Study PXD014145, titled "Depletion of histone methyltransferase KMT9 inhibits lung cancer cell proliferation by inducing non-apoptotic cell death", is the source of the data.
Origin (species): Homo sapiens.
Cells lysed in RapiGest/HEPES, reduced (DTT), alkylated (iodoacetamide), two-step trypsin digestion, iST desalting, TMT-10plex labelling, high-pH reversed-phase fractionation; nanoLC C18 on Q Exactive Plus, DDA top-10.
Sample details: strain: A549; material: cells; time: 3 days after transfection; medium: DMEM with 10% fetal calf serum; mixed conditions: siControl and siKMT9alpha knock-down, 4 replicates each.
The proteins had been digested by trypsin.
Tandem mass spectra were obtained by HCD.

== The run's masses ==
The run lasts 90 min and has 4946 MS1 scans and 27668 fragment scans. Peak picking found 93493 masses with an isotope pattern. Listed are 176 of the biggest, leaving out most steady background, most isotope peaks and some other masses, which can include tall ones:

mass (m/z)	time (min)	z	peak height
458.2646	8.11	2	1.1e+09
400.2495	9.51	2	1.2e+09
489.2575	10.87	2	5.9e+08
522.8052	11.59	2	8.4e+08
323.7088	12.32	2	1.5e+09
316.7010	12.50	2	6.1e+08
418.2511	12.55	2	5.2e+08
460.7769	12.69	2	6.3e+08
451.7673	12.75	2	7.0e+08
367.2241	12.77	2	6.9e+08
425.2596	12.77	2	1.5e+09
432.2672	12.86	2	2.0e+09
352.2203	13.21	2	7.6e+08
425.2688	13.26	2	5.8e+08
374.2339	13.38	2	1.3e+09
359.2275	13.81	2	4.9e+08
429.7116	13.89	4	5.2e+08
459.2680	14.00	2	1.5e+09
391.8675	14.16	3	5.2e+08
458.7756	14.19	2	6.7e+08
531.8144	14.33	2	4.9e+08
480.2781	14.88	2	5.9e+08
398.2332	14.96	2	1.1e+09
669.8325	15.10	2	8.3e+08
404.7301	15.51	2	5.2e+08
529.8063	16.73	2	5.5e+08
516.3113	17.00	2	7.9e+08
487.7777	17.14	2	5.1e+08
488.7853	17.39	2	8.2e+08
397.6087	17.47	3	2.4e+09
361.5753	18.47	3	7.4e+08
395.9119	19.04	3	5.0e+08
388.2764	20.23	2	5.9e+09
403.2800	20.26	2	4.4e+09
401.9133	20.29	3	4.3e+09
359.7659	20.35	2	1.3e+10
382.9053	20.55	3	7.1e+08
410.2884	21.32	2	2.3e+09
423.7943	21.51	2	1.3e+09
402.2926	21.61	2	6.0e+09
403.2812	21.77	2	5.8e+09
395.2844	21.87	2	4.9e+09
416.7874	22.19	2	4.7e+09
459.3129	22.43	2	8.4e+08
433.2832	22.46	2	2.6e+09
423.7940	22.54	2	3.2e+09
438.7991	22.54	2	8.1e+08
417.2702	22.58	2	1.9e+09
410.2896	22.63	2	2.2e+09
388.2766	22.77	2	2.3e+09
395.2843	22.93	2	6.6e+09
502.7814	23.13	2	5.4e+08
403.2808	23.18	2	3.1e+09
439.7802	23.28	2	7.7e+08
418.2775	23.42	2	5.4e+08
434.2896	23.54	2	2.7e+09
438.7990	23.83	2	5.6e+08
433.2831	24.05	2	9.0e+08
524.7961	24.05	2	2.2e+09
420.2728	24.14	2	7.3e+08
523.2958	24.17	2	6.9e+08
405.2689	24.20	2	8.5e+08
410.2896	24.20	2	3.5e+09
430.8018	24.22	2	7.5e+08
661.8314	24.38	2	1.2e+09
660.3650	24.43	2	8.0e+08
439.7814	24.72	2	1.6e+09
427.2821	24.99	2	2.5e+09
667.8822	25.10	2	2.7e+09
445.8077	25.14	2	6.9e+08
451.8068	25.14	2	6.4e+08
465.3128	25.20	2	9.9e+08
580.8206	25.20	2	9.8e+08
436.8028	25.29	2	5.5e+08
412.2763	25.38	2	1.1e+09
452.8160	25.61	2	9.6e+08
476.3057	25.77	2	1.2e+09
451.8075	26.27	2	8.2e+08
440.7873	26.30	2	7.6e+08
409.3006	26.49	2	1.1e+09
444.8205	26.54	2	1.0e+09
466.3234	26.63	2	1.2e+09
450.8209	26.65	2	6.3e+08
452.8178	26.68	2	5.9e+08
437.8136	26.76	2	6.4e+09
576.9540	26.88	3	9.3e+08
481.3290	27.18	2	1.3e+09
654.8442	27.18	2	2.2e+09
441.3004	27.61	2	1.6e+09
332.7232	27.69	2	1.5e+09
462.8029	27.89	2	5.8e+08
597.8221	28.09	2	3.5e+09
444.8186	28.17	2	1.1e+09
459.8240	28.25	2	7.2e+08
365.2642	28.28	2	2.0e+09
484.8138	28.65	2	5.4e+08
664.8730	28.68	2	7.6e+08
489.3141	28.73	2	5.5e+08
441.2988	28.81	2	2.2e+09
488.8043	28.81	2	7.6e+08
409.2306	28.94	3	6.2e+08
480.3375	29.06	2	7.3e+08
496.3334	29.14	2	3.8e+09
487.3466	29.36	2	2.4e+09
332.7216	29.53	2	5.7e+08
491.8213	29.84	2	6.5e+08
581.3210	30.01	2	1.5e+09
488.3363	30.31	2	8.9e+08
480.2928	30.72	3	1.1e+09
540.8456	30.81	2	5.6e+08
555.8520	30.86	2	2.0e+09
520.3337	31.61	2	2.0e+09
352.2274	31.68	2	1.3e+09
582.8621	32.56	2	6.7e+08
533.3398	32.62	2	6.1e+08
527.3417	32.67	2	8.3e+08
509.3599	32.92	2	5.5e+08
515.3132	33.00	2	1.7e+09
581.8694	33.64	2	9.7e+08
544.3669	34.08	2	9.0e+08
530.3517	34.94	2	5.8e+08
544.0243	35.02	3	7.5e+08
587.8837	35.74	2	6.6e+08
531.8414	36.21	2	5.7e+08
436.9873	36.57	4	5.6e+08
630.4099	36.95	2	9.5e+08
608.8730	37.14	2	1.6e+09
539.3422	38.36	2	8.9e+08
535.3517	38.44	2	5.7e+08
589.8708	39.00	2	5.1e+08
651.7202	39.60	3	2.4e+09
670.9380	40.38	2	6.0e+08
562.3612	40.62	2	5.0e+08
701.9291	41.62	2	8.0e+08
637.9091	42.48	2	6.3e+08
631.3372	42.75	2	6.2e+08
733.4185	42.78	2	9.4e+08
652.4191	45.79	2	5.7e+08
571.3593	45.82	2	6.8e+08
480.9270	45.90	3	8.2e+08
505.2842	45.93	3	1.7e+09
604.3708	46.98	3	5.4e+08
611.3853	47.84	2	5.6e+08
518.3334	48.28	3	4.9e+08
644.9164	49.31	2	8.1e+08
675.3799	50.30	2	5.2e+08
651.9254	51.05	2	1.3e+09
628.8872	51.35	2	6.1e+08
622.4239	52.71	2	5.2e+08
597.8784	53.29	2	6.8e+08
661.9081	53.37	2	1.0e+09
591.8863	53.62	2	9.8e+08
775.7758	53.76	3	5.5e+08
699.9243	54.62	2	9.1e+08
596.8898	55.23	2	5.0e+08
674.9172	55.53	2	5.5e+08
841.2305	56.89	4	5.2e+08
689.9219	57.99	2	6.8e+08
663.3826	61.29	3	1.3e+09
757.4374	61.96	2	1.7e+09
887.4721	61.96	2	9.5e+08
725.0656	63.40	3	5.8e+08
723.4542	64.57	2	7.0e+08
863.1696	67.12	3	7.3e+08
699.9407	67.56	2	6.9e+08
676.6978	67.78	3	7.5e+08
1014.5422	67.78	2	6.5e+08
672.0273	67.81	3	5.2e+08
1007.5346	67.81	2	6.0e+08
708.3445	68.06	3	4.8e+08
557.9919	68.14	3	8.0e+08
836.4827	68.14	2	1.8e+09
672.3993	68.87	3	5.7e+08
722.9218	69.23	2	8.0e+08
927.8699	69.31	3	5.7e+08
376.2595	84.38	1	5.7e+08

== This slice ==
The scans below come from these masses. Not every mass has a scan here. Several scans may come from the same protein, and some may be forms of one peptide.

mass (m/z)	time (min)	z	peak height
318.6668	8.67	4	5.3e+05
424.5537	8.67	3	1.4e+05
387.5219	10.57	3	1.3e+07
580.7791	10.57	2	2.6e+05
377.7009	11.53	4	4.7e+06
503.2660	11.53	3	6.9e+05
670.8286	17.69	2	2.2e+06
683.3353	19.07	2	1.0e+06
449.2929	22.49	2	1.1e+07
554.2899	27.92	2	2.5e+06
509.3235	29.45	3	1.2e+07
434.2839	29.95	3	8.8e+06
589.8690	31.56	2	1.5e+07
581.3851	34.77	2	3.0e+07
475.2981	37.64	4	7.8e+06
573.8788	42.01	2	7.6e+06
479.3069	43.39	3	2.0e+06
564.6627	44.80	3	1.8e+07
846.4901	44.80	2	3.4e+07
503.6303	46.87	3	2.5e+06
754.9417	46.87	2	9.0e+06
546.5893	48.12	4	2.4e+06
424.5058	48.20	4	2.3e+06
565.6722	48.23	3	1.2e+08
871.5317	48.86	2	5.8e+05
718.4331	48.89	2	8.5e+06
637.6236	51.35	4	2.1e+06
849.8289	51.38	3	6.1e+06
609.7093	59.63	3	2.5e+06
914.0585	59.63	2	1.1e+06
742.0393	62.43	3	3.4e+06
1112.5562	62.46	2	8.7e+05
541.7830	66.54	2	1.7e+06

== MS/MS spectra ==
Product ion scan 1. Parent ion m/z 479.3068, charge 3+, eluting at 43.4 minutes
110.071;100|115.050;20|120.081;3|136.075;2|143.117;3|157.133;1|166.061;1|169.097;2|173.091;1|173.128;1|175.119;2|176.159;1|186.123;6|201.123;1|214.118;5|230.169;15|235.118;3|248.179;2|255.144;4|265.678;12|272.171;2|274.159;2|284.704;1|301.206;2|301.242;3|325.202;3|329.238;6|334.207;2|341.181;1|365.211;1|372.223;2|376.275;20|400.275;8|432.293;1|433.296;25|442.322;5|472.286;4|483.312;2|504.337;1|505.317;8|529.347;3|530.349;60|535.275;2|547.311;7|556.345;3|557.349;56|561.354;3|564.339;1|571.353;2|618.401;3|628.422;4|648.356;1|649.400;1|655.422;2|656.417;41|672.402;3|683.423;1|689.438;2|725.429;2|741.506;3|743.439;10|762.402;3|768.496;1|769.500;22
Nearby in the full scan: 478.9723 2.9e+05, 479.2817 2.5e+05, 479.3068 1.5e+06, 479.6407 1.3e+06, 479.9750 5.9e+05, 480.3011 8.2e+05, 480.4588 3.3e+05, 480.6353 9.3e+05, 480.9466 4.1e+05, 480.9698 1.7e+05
Sequences that fit:
1. [TMT6plex]-VIDVLHPGK[TMT6plex] (99%)
Source protein: Small ribosomal subunit protein eS24 (RPS24, P62847)
Ions assigned:
imm. H: 110.071
y3: 530.349
b3: 557.349
b4: 656.417
y2: 433.296
b5: 769.500
y1: 376.275
intact tag: 230.169
y3++: 265.678
b1: 329.238
b2: 442.322
a4: 628.422
a5: 741.506
internal HP: 235.118
a1: 301.242
y4++: 334.207
y4-H2O: 649.400

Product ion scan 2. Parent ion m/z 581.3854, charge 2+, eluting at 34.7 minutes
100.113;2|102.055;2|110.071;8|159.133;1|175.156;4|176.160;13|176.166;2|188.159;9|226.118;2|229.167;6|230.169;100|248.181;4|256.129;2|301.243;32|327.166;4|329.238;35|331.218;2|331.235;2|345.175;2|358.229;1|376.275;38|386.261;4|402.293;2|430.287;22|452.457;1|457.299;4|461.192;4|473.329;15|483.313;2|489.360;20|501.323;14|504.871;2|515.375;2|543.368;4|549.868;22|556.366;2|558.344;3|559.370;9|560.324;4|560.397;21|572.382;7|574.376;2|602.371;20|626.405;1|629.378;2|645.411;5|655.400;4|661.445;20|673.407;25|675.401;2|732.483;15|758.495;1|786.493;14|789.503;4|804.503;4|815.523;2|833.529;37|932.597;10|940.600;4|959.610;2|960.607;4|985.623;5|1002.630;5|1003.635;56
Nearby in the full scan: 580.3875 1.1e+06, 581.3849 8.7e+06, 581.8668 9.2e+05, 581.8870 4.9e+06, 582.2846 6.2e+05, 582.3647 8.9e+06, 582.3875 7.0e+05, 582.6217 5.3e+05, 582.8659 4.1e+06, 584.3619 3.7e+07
Sequences that fit:
1. [TMT6plex]-VTATALK[TMT6plex] (99%)
Source protein: Pre-rRNA-processing protein TSR2 homolog (TSR2, Q969E8)
Ions assigned:
intact tag: 230.169
y1: 376.275
y6: 833.529
b1: 329.238
a1: 301.243
b5: 673.407
b2: 430.287
y3: 560.397
y4: 661.445
b4: 602.371
y2: 489.360
y5: 732.483
a3: 473.329
b6: 786.493
b3: 501.323
prec-H2O++: 572.382
a5: 645.411
y3-NH3: 543.368
b5-H2O: 655.400
a4: 574.376
internal TATA: 345.175
a2: 402.293
b3-H2O: 483.313
y6-H2O: 815.523
a6: 758.495
y5-NH3++: 358.229

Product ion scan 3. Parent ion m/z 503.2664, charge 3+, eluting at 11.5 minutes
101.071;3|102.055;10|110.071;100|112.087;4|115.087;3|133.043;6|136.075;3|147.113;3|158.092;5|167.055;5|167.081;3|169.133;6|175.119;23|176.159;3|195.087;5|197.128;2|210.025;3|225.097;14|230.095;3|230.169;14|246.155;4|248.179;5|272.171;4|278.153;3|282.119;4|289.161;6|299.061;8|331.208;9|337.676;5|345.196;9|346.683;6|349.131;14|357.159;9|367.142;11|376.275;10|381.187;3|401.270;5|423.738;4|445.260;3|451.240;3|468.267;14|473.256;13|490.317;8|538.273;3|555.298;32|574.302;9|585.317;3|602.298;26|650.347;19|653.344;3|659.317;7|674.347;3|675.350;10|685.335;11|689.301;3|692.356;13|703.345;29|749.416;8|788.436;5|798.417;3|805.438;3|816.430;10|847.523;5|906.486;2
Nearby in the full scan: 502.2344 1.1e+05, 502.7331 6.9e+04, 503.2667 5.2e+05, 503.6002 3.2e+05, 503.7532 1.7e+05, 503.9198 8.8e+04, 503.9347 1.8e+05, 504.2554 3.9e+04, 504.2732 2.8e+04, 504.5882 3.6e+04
Sequences that fit:
1. [TMT6plex]-DQETLHSHGVR (99%)
Source protein: RanBP-type and C3HC4-type zinc finger-containing protein 1 (RBCK1, Q9BYM8)
Ions assigned:
imm. H: 110.071
y5: 555.298
b4: 703.345
b3: 602.298
y1: 175.119
y4: 468.267
intact tag: 230.169
internal HS: 225.097
y6: 692.356
b2: 473.256
b4-H2O: 685.335
b5: 816.430
a4: 675.350
imm. E: 102.055
y3: 331.208
b1: 345.196
a3: 574.302
y6++: 346.683
y1-NH3: 158.092
internal HG: 195.087
a5: 788.436
y6-H2O++: 337.676
internal SHG: 282.119
imm. R-NH3: 112.087
imm. Q: 101.071
y4-NH3: 451.240
b5-H2O: 798.417
y6-H2O: 674.347
y7: 805.438
a2: 445.260
y5-NH3: 538.273
y5++: 278.153
internal SHGV: 381.187
y8: 906.486

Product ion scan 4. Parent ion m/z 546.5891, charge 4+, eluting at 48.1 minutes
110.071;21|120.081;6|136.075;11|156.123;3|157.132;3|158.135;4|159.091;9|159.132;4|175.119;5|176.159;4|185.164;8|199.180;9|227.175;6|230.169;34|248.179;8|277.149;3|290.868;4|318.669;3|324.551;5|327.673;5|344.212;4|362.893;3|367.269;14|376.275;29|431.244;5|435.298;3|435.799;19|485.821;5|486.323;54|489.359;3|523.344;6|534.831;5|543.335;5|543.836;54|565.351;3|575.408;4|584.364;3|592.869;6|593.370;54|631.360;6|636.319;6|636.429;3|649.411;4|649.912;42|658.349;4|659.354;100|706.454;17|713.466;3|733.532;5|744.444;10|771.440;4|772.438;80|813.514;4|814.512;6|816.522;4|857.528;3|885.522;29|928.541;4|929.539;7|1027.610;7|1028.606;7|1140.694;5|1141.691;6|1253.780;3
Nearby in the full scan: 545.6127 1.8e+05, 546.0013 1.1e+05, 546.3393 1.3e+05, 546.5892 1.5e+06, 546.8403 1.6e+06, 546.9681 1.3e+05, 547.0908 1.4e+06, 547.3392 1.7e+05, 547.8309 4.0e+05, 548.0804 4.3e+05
Sequences that fit:
1. [TMT6plex]-NSDLLLLVDTHK[TMT6plex]K[TMT6plex] (99%)
Source protein: Protein GOLM2 (GOLM2, Q6P4E1)
Ions assigned:
b4: 659.354
b5: 772.438
y4++: 486.323
y6++: 593.370
y5++: 543.836
y7++: 649.912
intact tag: 230.169
b6: 885.522
y1: 376.275
imm. H: 110.071
y3++: 435.799
y8++: 706.454
y2++: 367.269
a5: 744.444
internal LL-CO: 199.180
a4: 631.360
internal LL: 227.175
y4+++: 324.551
y5-H2O++: 534.831
y2: 733.532
b2: 431.244
b1: 344.212
y3+++: 290.868
a6: 857.528
y6-H2O++: 584.364
y5+++: 362.893

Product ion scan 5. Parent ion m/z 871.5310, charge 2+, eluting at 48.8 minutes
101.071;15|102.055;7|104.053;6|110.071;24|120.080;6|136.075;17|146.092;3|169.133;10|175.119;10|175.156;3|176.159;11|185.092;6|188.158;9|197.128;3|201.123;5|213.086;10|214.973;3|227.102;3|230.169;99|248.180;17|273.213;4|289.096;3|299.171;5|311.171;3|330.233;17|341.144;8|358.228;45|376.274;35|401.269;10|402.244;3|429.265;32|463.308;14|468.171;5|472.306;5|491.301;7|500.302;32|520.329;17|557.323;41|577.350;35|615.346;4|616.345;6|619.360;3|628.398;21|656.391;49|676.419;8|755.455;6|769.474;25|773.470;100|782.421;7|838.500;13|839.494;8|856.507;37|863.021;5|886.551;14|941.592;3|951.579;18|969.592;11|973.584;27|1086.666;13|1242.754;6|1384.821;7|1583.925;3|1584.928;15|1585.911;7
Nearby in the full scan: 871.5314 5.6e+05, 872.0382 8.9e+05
Sequences that fit:
1. [TMT6plex]-QAAGVISLPVGGSK[TMT6plex] (99%)
Source protein: Putative RNA-binding protein 15B (RBM15B, Q8NDT2)
Ions assigned:
y6: 773.470
intact tag: 230.169
b5: 656.391
b1: 358.228
b4: 557.323
b7: 856.507
y4: 577.350
y1: 376.274
b2: 429.265
b3: 500.302
y8: 973.584
b6: 769.474
a5: 628.398
b8-H2O: 951.579
a1: 330.233
y3: 520.329
imm. Q: 101.071
y2: 463.308
y7: 886.551
y9: 1086.666
b7-H2O: 838.500
b8: 969.592
internal PV-CO: 169.133
a2: 401.269
y5: 676.419
y13: 1384.821
y11: 1242.754
y6-H2O: 755.455
a3: 472.306
internal IS: 201.123
prec-NH3++: 863.021
internal AAGV: 299.171
a8: 941.592
internal PV: 197.128
internal PVGG: 311.171

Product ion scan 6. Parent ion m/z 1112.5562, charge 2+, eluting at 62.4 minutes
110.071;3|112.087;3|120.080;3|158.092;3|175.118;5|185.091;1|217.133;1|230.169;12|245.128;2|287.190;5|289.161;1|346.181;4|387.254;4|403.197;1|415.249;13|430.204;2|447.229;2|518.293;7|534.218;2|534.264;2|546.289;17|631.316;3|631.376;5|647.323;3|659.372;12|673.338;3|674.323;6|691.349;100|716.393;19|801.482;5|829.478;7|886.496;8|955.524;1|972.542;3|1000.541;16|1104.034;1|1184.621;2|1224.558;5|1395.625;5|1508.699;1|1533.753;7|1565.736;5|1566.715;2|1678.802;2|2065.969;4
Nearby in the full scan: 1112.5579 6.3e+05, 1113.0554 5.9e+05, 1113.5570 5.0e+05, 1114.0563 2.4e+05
Sequences that fit:
1. [TMT6plex]-GQMLGLGNPSFSDPFTGGGR (99%)
Source protein: Phospholipase A-2-activating protein (PLAA, Q9Y263)
Ions assigned:
y7: 691.349
b5: 716.393
b3: 546.289
b8: 1000.541
b2: 415.249
b4: 659.372
intact tag: 230.169
b7: 886.496
b6: 829.478
b13: 1533.753
a3: 518.293
y7-NH3: 674.323
y1: 175.118
y14: 1395.625
y12: 1224.558
a4: 631.376
a6: 801.482
y16: 1565.736
b1: 287.190
y4: 346.181
a2: 387.254
a8: 972.542
imm. F: 120.080
y7-H2O: 673.338
imm. R-NH3: 112.087
y1-NH3: 158.092
internal PF: 245.128
y17: 1678.802
internal PSFSD: 534.218
b10: 1184.621
y5-NH3: 430.204
y5: 447.229
internal PS: 185.091
internal PFTG: 403.197
internal PF-CO: 217.133
y15: 1508.699
y3: 289.161
prec-NH3++: 1104.034

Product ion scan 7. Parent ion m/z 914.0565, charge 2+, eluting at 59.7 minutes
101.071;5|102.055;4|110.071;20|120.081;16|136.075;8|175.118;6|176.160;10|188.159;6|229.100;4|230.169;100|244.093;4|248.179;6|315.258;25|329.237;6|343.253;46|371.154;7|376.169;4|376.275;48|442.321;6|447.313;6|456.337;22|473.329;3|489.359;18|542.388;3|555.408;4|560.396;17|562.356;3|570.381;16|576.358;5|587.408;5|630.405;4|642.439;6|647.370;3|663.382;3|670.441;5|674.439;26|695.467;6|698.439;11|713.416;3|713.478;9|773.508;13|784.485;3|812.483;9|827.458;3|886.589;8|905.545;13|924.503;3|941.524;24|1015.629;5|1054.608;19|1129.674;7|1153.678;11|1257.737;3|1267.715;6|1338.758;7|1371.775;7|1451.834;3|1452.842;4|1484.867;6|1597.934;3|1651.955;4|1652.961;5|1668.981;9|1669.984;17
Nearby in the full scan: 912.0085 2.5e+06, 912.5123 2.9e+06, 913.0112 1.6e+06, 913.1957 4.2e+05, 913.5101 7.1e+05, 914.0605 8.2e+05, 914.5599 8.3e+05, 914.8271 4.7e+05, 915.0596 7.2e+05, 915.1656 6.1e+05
Sequences that fit:
1. [TMT6plex]-ILNQNELVNALK[TMT6plex] (99%)
Source protein: EGF domain-specific O-linked N-acetylglucosamine transferase (EOGT, Q5NDL2)
Ions assigned:
intact tag: 230.169
y1: 376.275
b1: 343.253
y4: 674.439
a1: 315.258
b6: 941.524
b2: 456.337
b7: 1054.608
y2: 489.359
y3: 560.396
b3: 570.381
prec-NH3++: 905.545
y5: 773.508
b8: 1153.678
b4: 698.439
b5: 812.483
y6: 886.589
y10: 1371.775
y8: 1129.674
b10: 1338.758
b9: 1267.715
y11: 1484.867
y7: 1015.629
a4: 670.441
imm. Q: 101.071
b11 isotope: 1452.842
imm. E: 102.055
internal NE: 244.093
b6-NH3: 924.503
b11: 1451.834
a5: 784.485
y9: 1257.737
a3: 542.388

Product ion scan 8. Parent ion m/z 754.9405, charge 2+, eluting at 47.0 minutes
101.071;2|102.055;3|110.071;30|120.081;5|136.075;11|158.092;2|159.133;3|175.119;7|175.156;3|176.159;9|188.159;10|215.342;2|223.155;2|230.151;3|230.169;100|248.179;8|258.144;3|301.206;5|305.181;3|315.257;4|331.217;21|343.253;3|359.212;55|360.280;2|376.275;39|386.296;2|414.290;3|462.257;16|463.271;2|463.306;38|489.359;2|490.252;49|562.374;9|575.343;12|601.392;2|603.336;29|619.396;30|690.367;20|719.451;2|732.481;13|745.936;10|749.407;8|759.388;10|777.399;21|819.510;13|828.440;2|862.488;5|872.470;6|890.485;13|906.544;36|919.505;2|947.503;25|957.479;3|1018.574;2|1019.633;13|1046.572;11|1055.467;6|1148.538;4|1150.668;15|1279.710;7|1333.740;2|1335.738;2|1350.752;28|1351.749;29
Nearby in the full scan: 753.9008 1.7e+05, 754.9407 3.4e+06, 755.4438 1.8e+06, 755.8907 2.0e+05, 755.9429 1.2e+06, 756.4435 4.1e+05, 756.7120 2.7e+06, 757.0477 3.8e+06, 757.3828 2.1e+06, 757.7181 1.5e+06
Sequences that fit:
1. [TMT6plex]-EMISSLGVSK[TMT6plex] (99%)
Source protein: DNA repair protein RAD50 (RAD50, Q92878)
Ions assigned:
intact tag: 230.169
b1: 359.212
b2: 490.252
y1: 376.275
y2: 463.306
y7: 906.544
y4: 619.396
b3: 603.336
b7: 947.503
a1: 331.217
b5: 777.399
b4: 690.367
a2: 462.257
y9: 1150.668
y8: 1019.633
b6: 890.485
y6: 819.510
y5: 732.481
a3: 575.343
b8: 1046.572
prec-H2O++: 745.936
b5-H2O: 759.388
y3: 562.374
a5: 749.407
b6-H2O: 872.470
a6: 862.488
imm. E: 102.055
internal SLG: 258.144
a7: 919.505
a8: 1018.574
y4-H2O: 601.392

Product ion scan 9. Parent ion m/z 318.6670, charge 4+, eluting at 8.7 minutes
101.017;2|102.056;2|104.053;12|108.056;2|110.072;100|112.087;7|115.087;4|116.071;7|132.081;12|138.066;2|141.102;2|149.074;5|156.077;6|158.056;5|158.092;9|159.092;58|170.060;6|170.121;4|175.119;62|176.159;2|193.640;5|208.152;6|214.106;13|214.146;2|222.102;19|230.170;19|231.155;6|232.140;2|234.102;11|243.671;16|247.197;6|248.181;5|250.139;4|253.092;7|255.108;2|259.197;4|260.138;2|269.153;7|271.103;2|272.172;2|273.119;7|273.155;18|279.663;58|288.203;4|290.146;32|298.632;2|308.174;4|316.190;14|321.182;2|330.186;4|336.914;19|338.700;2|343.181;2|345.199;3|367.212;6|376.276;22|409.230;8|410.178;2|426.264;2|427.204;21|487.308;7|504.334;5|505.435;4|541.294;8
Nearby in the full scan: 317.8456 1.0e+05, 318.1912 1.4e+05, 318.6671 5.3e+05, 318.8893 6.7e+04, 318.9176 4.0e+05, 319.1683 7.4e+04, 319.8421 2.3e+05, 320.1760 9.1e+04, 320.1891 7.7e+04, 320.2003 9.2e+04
Sequences that fit:
1. [TMT6plex]-RGDTWHDR (99%)
Source protein: Nuclear RNA export factor 1 (NXF1, Q9UBU9)
Ions assigned:
imm. H: 110.072
y1: 175.119
imm. W: 159.092
b3++: 279.663
y2: 290.146
y3: 427.204
intact tag: 230.170
y3++: 214.106
y1-NH3: 158.092
b3-NH3: 541.294
imm. R-NH3: 112.087
y2-NH3: 273.119
internal HD: 253.092
b1++: 193.640
b4++: 330.186
y4-NH3++: 298.632
y3-NH3: 410.178
b4-H2O++: 321.182
b2-NH3: 426.264

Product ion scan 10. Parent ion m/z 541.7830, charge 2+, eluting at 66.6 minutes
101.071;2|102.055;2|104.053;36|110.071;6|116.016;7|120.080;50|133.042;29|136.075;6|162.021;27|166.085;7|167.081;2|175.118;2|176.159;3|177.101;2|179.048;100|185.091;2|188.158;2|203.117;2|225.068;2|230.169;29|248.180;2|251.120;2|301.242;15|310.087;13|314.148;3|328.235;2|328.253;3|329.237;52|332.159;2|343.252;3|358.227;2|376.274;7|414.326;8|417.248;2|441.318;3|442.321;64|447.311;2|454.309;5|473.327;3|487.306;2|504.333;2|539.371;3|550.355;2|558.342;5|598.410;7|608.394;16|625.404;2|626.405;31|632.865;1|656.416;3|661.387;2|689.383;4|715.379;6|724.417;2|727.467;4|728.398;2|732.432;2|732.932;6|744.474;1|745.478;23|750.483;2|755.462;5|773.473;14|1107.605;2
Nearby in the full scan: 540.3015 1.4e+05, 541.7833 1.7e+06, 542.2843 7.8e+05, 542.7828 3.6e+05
Sequences that fit:
1. [TMT6plex]-VIPSFMC[Carbamidomethyl] (98%)
Source protein: Peptidyl-prolyl cis-trans isomerase F, mitochondrial (PPIF, P30405)
Ions assigned:
y1: 179.048
b2: 442.321
b1: 329.237
imm. F: 120.080
imm. M: 104.053
b4: 626.405
intact tag: 230.169
imm. C(cam): 133.042
a5: 745.478
b4-H2O: 608.394
a1: 301.242
b5: 773.473
y2: 310.087
a2: 414.326
a4: 598.410
b5-H2O: 755.462
b3: 539.371
internal PSF-H2O: 314.148
internal PS: 185.091
internal PSF: 332.159
internal PS-H2O: 167.081

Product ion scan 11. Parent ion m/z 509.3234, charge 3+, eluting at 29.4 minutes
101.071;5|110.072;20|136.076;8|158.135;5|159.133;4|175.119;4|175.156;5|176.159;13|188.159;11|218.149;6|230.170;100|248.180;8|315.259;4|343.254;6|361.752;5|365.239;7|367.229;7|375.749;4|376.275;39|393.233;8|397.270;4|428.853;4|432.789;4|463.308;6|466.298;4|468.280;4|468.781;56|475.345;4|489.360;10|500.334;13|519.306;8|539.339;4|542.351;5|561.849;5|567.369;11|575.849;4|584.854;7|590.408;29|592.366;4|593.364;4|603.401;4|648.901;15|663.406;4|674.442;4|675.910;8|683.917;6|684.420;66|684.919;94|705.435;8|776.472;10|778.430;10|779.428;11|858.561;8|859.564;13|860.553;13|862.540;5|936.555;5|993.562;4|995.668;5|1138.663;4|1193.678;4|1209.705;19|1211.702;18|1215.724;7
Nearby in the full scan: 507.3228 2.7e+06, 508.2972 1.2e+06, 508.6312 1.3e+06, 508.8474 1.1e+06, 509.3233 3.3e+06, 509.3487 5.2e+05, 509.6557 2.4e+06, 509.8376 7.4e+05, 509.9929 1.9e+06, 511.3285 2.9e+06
Sequences that fit:
1. [TMT6plex]-YK[TMT6plex]ADTLK[TMT6plex] (99%)
Source protein: Translation initiation factor eIF2B subunit alpha (EIF2B1, Q14232)
Ions assigned:
intact tag: 230.170
b4++: 468.781
y1: 376.275
y3: 590.408
y6++: 567.369
y5: 776.472
y2: 489.360
b5++: 519.306
y4: 705.435
b1: 393.233
imm. Y: 136.076
a1: 365.239
b4: 936.555
b6++: 575.849
b2++: 375.749

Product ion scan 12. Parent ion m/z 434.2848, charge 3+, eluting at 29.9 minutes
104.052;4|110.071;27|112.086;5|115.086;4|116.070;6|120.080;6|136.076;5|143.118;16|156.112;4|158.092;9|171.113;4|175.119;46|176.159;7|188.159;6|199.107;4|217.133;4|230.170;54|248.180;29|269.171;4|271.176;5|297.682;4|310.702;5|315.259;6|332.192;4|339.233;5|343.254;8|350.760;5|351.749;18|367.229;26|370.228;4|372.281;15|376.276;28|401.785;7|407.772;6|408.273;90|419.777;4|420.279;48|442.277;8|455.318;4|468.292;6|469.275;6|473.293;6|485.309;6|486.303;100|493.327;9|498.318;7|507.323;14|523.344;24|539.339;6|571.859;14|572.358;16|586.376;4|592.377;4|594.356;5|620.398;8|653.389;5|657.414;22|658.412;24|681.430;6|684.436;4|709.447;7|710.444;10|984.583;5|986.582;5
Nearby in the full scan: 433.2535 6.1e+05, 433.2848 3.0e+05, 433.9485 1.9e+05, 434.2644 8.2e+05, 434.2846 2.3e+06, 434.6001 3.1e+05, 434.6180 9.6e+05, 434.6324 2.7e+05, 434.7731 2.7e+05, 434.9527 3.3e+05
Sequences that fit:
1. [TMT6plex]-LK[TMT6plex]DPTLR (80%)
Source protein: Nuclear RNA export factor 1 (NXF1, Q9UBU9), if the peptide is right
Ions assigned:
y4: 486.303
b3++: 408.273
intact tag: 230.170
y1: 175.119
b5++: 507.323
y1-NH3: 158.092
b1: 343.254
b5-H2O++: 498.318
y4-NH3: 469.275
a1: 315.259
y4-H2O: 468.292
y2-NH3: 271.176
imm. R-NH3: 112.086
b2++: 350.760

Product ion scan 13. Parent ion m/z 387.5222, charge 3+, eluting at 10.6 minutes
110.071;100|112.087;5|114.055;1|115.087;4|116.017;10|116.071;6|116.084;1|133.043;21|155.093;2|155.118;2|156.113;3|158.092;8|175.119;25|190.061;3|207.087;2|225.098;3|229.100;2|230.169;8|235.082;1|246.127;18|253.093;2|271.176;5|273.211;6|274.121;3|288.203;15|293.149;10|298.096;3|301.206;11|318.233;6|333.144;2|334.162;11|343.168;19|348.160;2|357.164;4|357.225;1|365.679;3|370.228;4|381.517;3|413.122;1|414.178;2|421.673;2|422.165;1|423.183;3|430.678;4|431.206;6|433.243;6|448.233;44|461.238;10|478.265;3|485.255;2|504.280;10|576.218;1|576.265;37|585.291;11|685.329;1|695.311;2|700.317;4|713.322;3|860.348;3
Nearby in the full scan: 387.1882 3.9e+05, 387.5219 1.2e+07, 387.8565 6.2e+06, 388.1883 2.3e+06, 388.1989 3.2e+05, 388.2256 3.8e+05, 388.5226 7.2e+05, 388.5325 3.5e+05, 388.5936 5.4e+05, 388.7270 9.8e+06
Sequences that fit:
1. [TMT6plex]-AC[Carbamidomethyl]DHC[Carbamidomethyl]LR (99%)
Source protein: Protein-lysine N-trimethyltransferase SMYD5 (SMYD5, Q6GMV2)
Ions assigned:
imm. H: 110.071
y3: 448.233
b3: 576.265
y1: 175.119
imm. C(cam): 133.043
internal C[Carbamidomethyl]L-CO: 246.127
y2: 288.203
y4: 585.291
b1: 301.206
b2: 461.238
y4++: 293.149
intact tag: 230.169
y1-NH3: 158.092
a1: 273.211
y3-NH3: 431.206
a2: 433.243
imm. R-NH3: 112.087
y2-NH3: 271.176
y6++: 430.678
b4++: 357.164
y5: 700.317
internal HC[Carbamidomethyl]: 298.096
b4: 713.322
y6: 860.348
internal DH-CO: 225.098
prec-H2O+++: 381.517
internal C[Carbamidomethyl]L: 274.121
internal DH: 253.093
b4-H2O: 695.311
y6-H2O++: 421.673
b4-H2O++: 348.160
internal C[Carbamidomethyl]DH: 413.122
a4: 685.329
y6-NH3++: 422.165

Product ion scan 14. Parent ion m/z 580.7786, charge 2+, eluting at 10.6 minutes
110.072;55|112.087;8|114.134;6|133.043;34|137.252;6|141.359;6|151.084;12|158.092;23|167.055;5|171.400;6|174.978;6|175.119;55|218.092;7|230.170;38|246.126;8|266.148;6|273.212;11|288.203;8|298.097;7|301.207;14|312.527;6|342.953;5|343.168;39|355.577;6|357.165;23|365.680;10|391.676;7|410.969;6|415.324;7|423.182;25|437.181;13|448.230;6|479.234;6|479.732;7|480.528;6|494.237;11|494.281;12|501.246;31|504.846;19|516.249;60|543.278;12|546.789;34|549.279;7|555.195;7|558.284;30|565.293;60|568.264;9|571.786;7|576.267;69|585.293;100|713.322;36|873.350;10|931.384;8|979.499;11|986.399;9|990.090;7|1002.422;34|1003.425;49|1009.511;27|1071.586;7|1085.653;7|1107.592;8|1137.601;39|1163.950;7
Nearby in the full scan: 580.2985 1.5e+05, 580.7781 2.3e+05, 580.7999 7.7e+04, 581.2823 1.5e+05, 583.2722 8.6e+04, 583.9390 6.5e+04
The same neutral mass as scan 13, at another charge and at about the same time. Shared peaks include that scan's b1, b3, b4, b4++, y1, y2, y3 and y4.
Sequences that fit:
1. [TMT6plex]-AC[Carbamidomethyl]DHC[Carbamidomethyl]LR (98%)
Source protein: Protein-lysine N-trimethyltransferase SMYD5 (SMYD5, Q6GMV2)
Ions assigned:
y4: 585.293
b3: 576.267
imm. H: 110.072
y1: 175.119
intact tag: 230.170
b4: 713.322
imm. C(cam): 133.043
y1-NH3: 158.092
b4++: 357.165
b1: 301.207
b5++: 437.181
a1: 273.212
b5: 873.350
y4-NH3: 568.264
y2: 288.203
imm. R-NH3: 112.087
y3: 448.230

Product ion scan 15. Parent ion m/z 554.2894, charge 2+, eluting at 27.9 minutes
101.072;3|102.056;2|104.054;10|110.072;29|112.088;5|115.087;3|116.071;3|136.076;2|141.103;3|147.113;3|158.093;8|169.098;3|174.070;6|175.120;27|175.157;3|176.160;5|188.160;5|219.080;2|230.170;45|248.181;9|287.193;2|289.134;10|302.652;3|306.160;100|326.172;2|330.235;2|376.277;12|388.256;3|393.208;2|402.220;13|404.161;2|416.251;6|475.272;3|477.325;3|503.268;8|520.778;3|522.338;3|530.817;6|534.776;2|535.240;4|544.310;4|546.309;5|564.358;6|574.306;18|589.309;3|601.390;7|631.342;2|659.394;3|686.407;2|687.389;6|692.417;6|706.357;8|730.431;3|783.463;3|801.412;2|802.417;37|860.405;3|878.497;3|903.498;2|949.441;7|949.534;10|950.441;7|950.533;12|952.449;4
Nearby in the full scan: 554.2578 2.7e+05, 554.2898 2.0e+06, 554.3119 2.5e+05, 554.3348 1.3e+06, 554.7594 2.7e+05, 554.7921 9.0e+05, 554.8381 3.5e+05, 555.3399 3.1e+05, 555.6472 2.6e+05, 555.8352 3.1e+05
Sequences that fit:
1. [TMT6plex]-GDTALDMR (99%)
Source protein: DNA repair protein RAD50 (RAD50, Q92878)
Ions assigned:
y2: 306.160
intact tag: 230.170
b6: 802.417
y1: 175.120
b4: 574.306
b2: 402.220
y2-NH3: 289.134
imm. M: 104.054
y6: 706.357
y1-NH3: 158.093
b3: 503.268
b5: 687.389
a4: 546.309
imm. R-NH3: 112.088
a5: 659.394
a3: 475.272
b1: 287.193
y3-NH3: 404.161

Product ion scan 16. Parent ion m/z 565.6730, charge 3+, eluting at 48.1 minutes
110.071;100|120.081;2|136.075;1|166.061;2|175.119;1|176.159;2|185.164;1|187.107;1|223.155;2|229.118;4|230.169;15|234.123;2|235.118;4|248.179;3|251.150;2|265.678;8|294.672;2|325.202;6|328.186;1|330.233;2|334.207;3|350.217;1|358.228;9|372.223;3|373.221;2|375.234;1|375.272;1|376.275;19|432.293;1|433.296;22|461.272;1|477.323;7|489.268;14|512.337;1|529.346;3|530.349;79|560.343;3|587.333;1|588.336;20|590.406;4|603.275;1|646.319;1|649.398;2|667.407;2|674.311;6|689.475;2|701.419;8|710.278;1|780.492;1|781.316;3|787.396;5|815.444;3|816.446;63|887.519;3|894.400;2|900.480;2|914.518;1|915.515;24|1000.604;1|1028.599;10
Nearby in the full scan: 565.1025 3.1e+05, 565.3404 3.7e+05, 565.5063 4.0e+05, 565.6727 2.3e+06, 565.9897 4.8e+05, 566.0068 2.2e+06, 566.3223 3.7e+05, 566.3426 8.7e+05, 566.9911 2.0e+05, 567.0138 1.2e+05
Relative to scan 1, the neutral mass is about 259.10 Da heavier. Recurring here: that scan's y1, y2, y3, y3++ and y4++. Shifted by that mass: scan 1's b1 to 588.336 (b3 here), b2 to 701.419 (b4 here), b3 to 816.446 (b5 here), b4 to 915.515 (b6 here), b5 to 1028.599 (b7 here).
Sequences that fit:
1. [TMT6plex]-QMVIDVLHPGK[TMT6plex] (99%)
Source protein: Small ribosomal subunit protein eS24 (RPS24, P62847)
Ions assigned:
imm. H: 110.071
y3: 530.349
b5: 816.446
b6: 915.515
y2: 433.296
b3: 588.336
y1: 376.275
intact tag: 230.169
b2: 489.268
b7: 1028.599
b1: 358.228
y3++: 265.678
b4: 701.419
internal ID: 229.118
internal HP: 235.118
a6: 887.519
a3: 560.343
y4++: 334.207
y4-H2O: 649.398
internal LH: 251.150
y4: 667.407
internal LH-CO: 223.155
a1: 330.233
a7: 1000.604
internal VID: 328.186
internal VLH: 350.217
y3-H2O: 512.337
a2: 461.272
y5: 780.492

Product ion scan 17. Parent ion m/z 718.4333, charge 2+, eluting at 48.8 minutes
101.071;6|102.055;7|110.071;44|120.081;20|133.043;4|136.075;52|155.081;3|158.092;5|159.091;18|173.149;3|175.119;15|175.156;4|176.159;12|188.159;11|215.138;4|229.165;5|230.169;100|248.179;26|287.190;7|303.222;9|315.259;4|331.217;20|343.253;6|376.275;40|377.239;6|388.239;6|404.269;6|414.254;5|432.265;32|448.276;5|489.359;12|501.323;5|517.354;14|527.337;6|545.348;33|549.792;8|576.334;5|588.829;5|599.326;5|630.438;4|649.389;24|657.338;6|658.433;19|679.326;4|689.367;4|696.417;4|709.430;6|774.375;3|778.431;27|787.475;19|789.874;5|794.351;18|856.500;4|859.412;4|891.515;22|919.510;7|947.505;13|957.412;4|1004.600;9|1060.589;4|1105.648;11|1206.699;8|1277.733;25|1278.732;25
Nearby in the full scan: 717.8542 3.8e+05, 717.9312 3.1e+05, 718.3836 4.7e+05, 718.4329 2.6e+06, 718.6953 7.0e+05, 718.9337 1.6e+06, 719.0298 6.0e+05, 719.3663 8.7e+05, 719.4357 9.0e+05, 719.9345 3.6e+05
Sequences that fit:
1. [TMT6plex]-TTIIEC[Carbamidomethyl]LK[TMT6plex] (99%)
Source protein: DNA repair protein RAD50 (RAD50, Q92878)
Ions assigned:
intact tag: 230.169
y1: 376.275
b3: 545.348
b2: 432.265
y4: 778.431
y3: 649.389
y5: 891.515
b1: 331.217
b5: 787.475
b4: 658.433
a3: 517.354
b6: 947.505
y2: 489.359
y7: 1105.648
a1: 303.222
y6: 1004.600
imm. E: 102.055
a6: 919.510
prec-H2O++: 709.430
b3-H2O: 527.337
a2: 404.269
b2-H2O: 414.254
a4: 630.438
imm. C(cam): 133.043
b7: 1060.589

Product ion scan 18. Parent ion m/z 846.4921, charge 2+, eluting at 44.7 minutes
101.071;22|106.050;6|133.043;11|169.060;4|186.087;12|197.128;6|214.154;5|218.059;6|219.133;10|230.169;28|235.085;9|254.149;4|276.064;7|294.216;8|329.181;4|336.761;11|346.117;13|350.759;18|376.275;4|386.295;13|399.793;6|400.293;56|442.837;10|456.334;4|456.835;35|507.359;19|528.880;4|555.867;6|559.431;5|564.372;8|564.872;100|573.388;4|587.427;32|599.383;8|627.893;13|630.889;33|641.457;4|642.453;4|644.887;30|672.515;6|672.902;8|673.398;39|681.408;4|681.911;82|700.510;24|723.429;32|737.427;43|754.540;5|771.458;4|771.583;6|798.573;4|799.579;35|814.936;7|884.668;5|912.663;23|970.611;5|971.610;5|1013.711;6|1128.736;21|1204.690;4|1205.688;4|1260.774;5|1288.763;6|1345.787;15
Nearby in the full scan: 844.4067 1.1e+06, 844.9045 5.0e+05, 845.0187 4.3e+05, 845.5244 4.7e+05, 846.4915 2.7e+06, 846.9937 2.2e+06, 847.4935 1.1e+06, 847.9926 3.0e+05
Sequences that fit:
1. [TMT6plex]-K[TMT6plex]IVITDC[Carbamidomethyl]GQLS (99%)
Source protein: Peptidyl-prolyl cis-trans isomerase F, mitochondrial (PPIF, P30405)
Ions assigned:
b6++: 564.872
b9++: 737.427
b8++: 673.398
b3: 799.579
b1: 587.427
b7++: 644.887
intact tag: 230.169
b2: 700.510
b4: 912.663
imm. Q: 101.071
b6: 1128.736
b5++: 507.359
b8: 1345.787
internal C[Carbamidomethyl]GQ: 346.117
internal GQ: 186.087
imm. C(cam): 133.043
y2: 219.133
internal DC[Carbamidomethyl]: 276.064
y1: 106.050
b5: 1013.711
b6-H2O++: 555.867
b7: 1288.763
a3: 771.583
a2: 672.515
internal C[Carbamidomethyl]G: 218.059
a4: 884.668
a7: 1260.774
a1: 559.431
y3-H2O: 329.181

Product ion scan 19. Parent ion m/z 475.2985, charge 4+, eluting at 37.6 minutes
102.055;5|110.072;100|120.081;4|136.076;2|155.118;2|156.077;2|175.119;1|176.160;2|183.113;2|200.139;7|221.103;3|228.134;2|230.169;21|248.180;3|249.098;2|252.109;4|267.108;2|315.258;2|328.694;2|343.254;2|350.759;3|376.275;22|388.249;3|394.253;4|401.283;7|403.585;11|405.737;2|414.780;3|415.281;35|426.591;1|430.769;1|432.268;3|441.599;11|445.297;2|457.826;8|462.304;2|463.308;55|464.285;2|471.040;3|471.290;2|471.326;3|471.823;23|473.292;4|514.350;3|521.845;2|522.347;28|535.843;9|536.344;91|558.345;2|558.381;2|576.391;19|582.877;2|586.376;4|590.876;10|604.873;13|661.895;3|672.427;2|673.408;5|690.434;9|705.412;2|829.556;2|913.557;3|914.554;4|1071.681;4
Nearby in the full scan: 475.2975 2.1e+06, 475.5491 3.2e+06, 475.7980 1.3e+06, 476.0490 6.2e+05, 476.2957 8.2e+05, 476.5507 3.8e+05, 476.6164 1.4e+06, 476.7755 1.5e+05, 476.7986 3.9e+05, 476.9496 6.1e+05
Sequences that fit:
1. [TMT6plex]-LK[TMT6plex]EIEHNLSK[TMT6plex] (99%)
Source protein: DNA repair protein RAD50 (RAD50, Q92878)
Ions assigned:
imm. H: 110.072
b5++: 536.344
y2: 463.308
b3++: 415.281
b4++: 471.823
y1: 376.275
intact tag: 230.169
y3: 576.391
b6++: 604.873
b7+++: 441.599
b6+++: 403.585
y4: 690.434
internal NL-CO: 200.139
y4-NH3: 673.408
imm. E: 102.055
b5: 1071.681
internal HN: 252.109
b2++: 350.759
b7++: 661.895
prec-NH3++++: 471.040
y2-H2O: 445.297
b1: 343.254
a1: 315.258
y5-NH3++: 405.737
internal EH-H2O: 249.098
internal EH: 267.108
y4-H2O: 672.427
y3-H2O: 558.381
b3: 829.556
prec-NH3++++ isotope: 471.290
internal NL: 228.134

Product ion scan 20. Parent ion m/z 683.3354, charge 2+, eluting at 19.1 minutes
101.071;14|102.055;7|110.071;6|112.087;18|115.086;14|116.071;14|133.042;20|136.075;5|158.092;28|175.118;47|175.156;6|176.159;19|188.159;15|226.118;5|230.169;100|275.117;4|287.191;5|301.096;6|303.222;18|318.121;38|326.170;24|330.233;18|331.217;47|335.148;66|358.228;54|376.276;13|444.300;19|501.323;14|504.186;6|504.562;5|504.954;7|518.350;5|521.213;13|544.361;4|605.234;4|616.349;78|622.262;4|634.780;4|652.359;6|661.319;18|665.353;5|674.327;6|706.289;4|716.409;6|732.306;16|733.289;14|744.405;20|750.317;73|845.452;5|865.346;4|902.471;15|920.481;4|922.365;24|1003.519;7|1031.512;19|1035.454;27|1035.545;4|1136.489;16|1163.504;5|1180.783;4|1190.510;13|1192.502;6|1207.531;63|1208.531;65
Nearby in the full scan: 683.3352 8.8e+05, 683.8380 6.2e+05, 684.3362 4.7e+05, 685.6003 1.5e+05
Sequences that fit:
1. [TMT6plex]-TLGDQTGEC[Carbamidomethyl]R (99%)
Source protein: Tetratricopeptide repeat protein 28 (TTC28, Q96AY4)
Ions assigned:
intact tag: 230.169
b4: 616.349
y6: 750.317
y2: 335.148
y1: 175.118
b1: 331.217
y2-NH3: 318.121
y1-NH3: 158.092
y9: 1035.454
y8: 922.365
imm. C(cam): 133.042
b5: 744.405
b2: 444.300
b8: 1031.512
a1: 303.222
imm. R-NH3: 112.087
y6-H2O: 732.306
b7: 902.471
b3: 501.323
y6-NH3: 733.289
imm. Q: 101.071
y4: 521.213
imm. E: 102.055
a8: 1003.519
a5: 716.409
prec-H2O++: 674.327
y4-NH3: 504.186
b6: 845.452
y5: 622.262
y7: 865.346
y5-NH3: 605.234

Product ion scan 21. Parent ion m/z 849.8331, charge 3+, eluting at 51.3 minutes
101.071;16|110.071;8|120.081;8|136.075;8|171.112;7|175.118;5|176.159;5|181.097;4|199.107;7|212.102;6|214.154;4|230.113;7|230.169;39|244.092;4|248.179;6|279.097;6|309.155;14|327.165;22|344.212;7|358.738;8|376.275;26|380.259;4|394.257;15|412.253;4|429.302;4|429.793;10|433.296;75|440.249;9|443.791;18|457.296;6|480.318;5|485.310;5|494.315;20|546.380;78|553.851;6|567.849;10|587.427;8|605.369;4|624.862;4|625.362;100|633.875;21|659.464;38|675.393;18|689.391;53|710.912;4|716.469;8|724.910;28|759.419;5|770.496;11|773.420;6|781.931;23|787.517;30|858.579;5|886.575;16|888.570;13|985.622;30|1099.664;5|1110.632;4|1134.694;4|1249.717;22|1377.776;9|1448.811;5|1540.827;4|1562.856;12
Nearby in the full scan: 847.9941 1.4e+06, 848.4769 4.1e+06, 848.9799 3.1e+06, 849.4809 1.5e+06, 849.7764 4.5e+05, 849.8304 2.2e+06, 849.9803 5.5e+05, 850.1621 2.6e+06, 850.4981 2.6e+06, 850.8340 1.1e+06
Sequences that fit:
1. [TMT6plex]-K[TMT6plex]EAVTFDQANPTQILGK[TMT6plex] (99%)
Source protein: Phospholipase A-2-activating protein (PLAA, Q9Y263)
Ions assigned:
b7++: 625.362
y3: 546.380
y2: 433.296
b8++: 689.391
intact tag: 230.169
y4: 659.464
y7: 985.622
b9++: 724.910
y1: 376.275
b10++: 781.931
b7: 1249.717
internal PTQ: 327.165
b5++: 494.315
b4++: 443.791
b4: 886.575
imm. Q: 101.071
b3++: 394.257
internal PTQ-H2O: 309.155
y6: 888.570
b10: 1562.856
b6++: 567.849
b8: 1377.776
internal PTQI: 440.249
b1: 587.427
b2: 716.469
imm. F: 120.081
b2++: 358.738
internal AV: 171.112
internal TQ: 230.113
internal PT: 199.107
b10-NH3++: 773.420
internal NP: 212.102
b9: 1448.811
y8: 1099.664
a4: 858.579
b5-H2O++: 485.310
internal PT-H2O: 181.097
internal DQ: 244.092
b6: 1134.694
internal QILG: 412.253

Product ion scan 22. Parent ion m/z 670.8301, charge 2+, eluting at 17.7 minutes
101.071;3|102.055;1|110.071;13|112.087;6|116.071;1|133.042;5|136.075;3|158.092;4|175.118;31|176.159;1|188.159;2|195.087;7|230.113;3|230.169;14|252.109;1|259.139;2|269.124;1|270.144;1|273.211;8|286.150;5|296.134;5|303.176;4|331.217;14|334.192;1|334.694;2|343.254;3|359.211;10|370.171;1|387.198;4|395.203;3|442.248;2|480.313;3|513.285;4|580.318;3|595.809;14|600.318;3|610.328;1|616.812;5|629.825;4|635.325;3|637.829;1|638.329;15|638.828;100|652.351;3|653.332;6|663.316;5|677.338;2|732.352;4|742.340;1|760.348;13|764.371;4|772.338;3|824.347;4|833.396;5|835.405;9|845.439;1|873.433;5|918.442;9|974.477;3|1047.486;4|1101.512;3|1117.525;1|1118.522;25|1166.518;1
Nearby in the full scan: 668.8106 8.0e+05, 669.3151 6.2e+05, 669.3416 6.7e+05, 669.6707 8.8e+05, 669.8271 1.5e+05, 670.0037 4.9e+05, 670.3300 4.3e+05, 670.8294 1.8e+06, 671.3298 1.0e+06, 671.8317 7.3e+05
Sequences that fit:
1. [TMT6plex]-EM[Oxidation]ASC[Carbamidomethyl]ITQR (99%)
Source protein: Pre-rRNA-processing protein TSR2 homolog (TSR2, Q969E8)
Ions assigned:
prec-CH4SO++: 638.828
y1: 175.118
intact tag: 230.169
a1: 331.217
b5-CH4SO: 760.348
b1: 359.211
y8-CH4SO: 918.442
y7: 835.405
imm. R-NH3: 112.087
imm. C(cam): 133.042
b6-CH4SO: 873.433
y2-NH3: 286.150
y1-NH3: 158.092
y3-NH3: 387.198
b3-CH4SO: 513.285
y2: 303.176
b5: 824.347
y6: 764.371
b7-CH4SO: 974.477
imm. Q: 101.071
b4-CH4SO: 600.318
y5: 677.338
b2-CH4SO: 442.248
imm. E: 102.055

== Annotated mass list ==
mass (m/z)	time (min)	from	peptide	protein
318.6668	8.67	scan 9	[TMT6plex]-RGDTWHDR	NXF1
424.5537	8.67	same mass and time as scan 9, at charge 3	[TMT6plex]-RGDTWHDR	NXF1
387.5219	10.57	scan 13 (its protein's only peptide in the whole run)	[TMT6plex]-AC[Carbamidomethyl]DHC[Carbamidomethyl]LR	SMYD5 (rests on one peptide)
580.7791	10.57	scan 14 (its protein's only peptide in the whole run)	[TMT6plex]-AC[Carbamidomethyl]DHC[Carbamidomethyl]LR	SMYD5 (rests on one peptide)
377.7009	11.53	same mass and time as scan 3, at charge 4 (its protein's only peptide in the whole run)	[TMT6plex]-DQETLHSHGVR	RBCK1 (rests on one peptide)
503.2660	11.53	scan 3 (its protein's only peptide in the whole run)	[TMT6plex]-DQETLHSHGVR	RBCK1 (rests on one peptide)
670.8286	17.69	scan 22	[TMT6plex]-EM[Oxidation]ASC[Carbamidomethyl]ITQR	TSR2
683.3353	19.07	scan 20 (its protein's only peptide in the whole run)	[TMT6plex]-TLGDQTGEC[Carbamidomethyl]R	TTC28 (rests on one peptide)
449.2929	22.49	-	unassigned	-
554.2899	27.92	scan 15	[TMT6plex]-GDTALDMR	RAD50
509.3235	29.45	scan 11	[TMT6plex]-YK[TMT6plex]ADTLK[TMT6plex]	EIF2B1
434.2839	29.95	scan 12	[TMT6plex]-LK[TMT6plex]DPTLR (uncertain)	NXF1, if the peptide is right
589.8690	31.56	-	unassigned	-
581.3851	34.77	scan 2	[TMT6plex]-VTATALK[TMT6plex]	TSR2
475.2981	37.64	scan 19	[TMT6plex]-LK[TMT6plex]EIEHNLSK[TMT6plex]	RAD50
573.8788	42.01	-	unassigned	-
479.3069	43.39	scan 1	[TMT6plex]-VIDVLHPGK[TMT6plex]	RPS24
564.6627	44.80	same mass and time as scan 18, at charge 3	[TMT6plex]-K[TMT6plex]IVITDC[Carbamidomethyl]GQLS	PPIF
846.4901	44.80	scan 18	[TMT6plex]-K[TMT6plex]IVITDC[Carbamidomethyl]GQLS	PPIF
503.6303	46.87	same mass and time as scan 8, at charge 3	[TMT6plex]-EMISSLGVSK[TMT6plex]	RAD50
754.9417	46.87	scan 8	[TMT6plex]-EMISSLGVSK[TMT6plex]	RAD50
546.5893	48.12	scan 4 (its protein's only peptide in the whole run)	[TMT6plex]-NSDLLLLVDTHK[TMT6plex]K[TMT6plex]	GOLM2 (rests on one peptide)
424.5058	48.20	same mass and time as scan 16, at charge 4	[TMT6plex]-QMVIDVLHPGK[TMT6plex]	RPS24
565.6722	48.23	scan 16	[TMT6plex]-QMVIDVLHPGK[TMT6plex]	RPS24
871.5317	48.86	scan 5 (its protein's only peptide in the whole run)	[TMT6plex]-QAAGVISLPVGGSK[TMT6plex]	RBM15B (rests on one peptide)
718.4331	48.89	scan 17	[TMT6plex]-TTIIEC[Carbamidomethyl]LK[TMT6plex]	RAD50
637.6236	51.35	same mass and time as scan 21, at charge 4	[TMT6plex]-K[TMT6plex]EAVTFDQANPTQILGK[TMT6plex]	PLAA
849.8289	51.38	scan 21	[TMT6plex]-K[TMT6plex]EAVTFDQANPTQILGK[TMT6plex]	PLAA
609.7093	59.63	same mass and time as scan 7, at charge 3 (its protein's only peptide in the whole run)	[TMT6plex]-ILNQNELVNALK[TMT6plex]	EOGT (rests on one peptide)
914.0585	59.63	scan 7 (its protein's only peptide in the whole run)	[TMT6plex]-ILNQNELVNALK[TMT6plex]	EOGT (rests on one peptide)
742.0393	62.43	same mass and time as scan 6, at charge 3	[TMT6plex]-GQMLGLGNPSFSDPFTGGGR	PLAA
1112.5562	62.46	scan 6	[TMT6plex]-GQMLGLGNPSFSDPFTGGGR	PLAA
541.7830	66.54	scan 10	[TMT6plex]-VIPSFMC[Carbamidomethyl]	PPIF

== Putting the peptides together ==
- Scans 1 and 16: 2 peptides of Small ribosomal subunit protein eS24 (RPS24, P62847). These scans cover residues 22-32 of its 133 residues.
- Scans 2 and 22: 2 peptides of Pre-rRNA-processing protein TSR2 homolog (TSR2, Q969E8). These scans cover residues 110-118 and 122-128 of its 191 residues.
- Scans 6 and 21: 2 peptides of Phospholipase A-2-activating protein (PLAA, Q9Y263). These scans cover residues 457-476 and 538-554 of its 795 residues.
- Scans 8, 15, 17 and 19: 4 peptides of DNA repair protein RAD50 (RAD50, Q92878). These scans cover residues 43-50, 139-148, 255-264 and 1191-1198 of its 1312 residues.
- Scans 10 and 18: 2 peptides of Peptidyl-prolyl cis-trans isomerase F, mitochondrial (PPIF, P30405). These scans cover residues 98-104 and 197-207 of its 207 residues.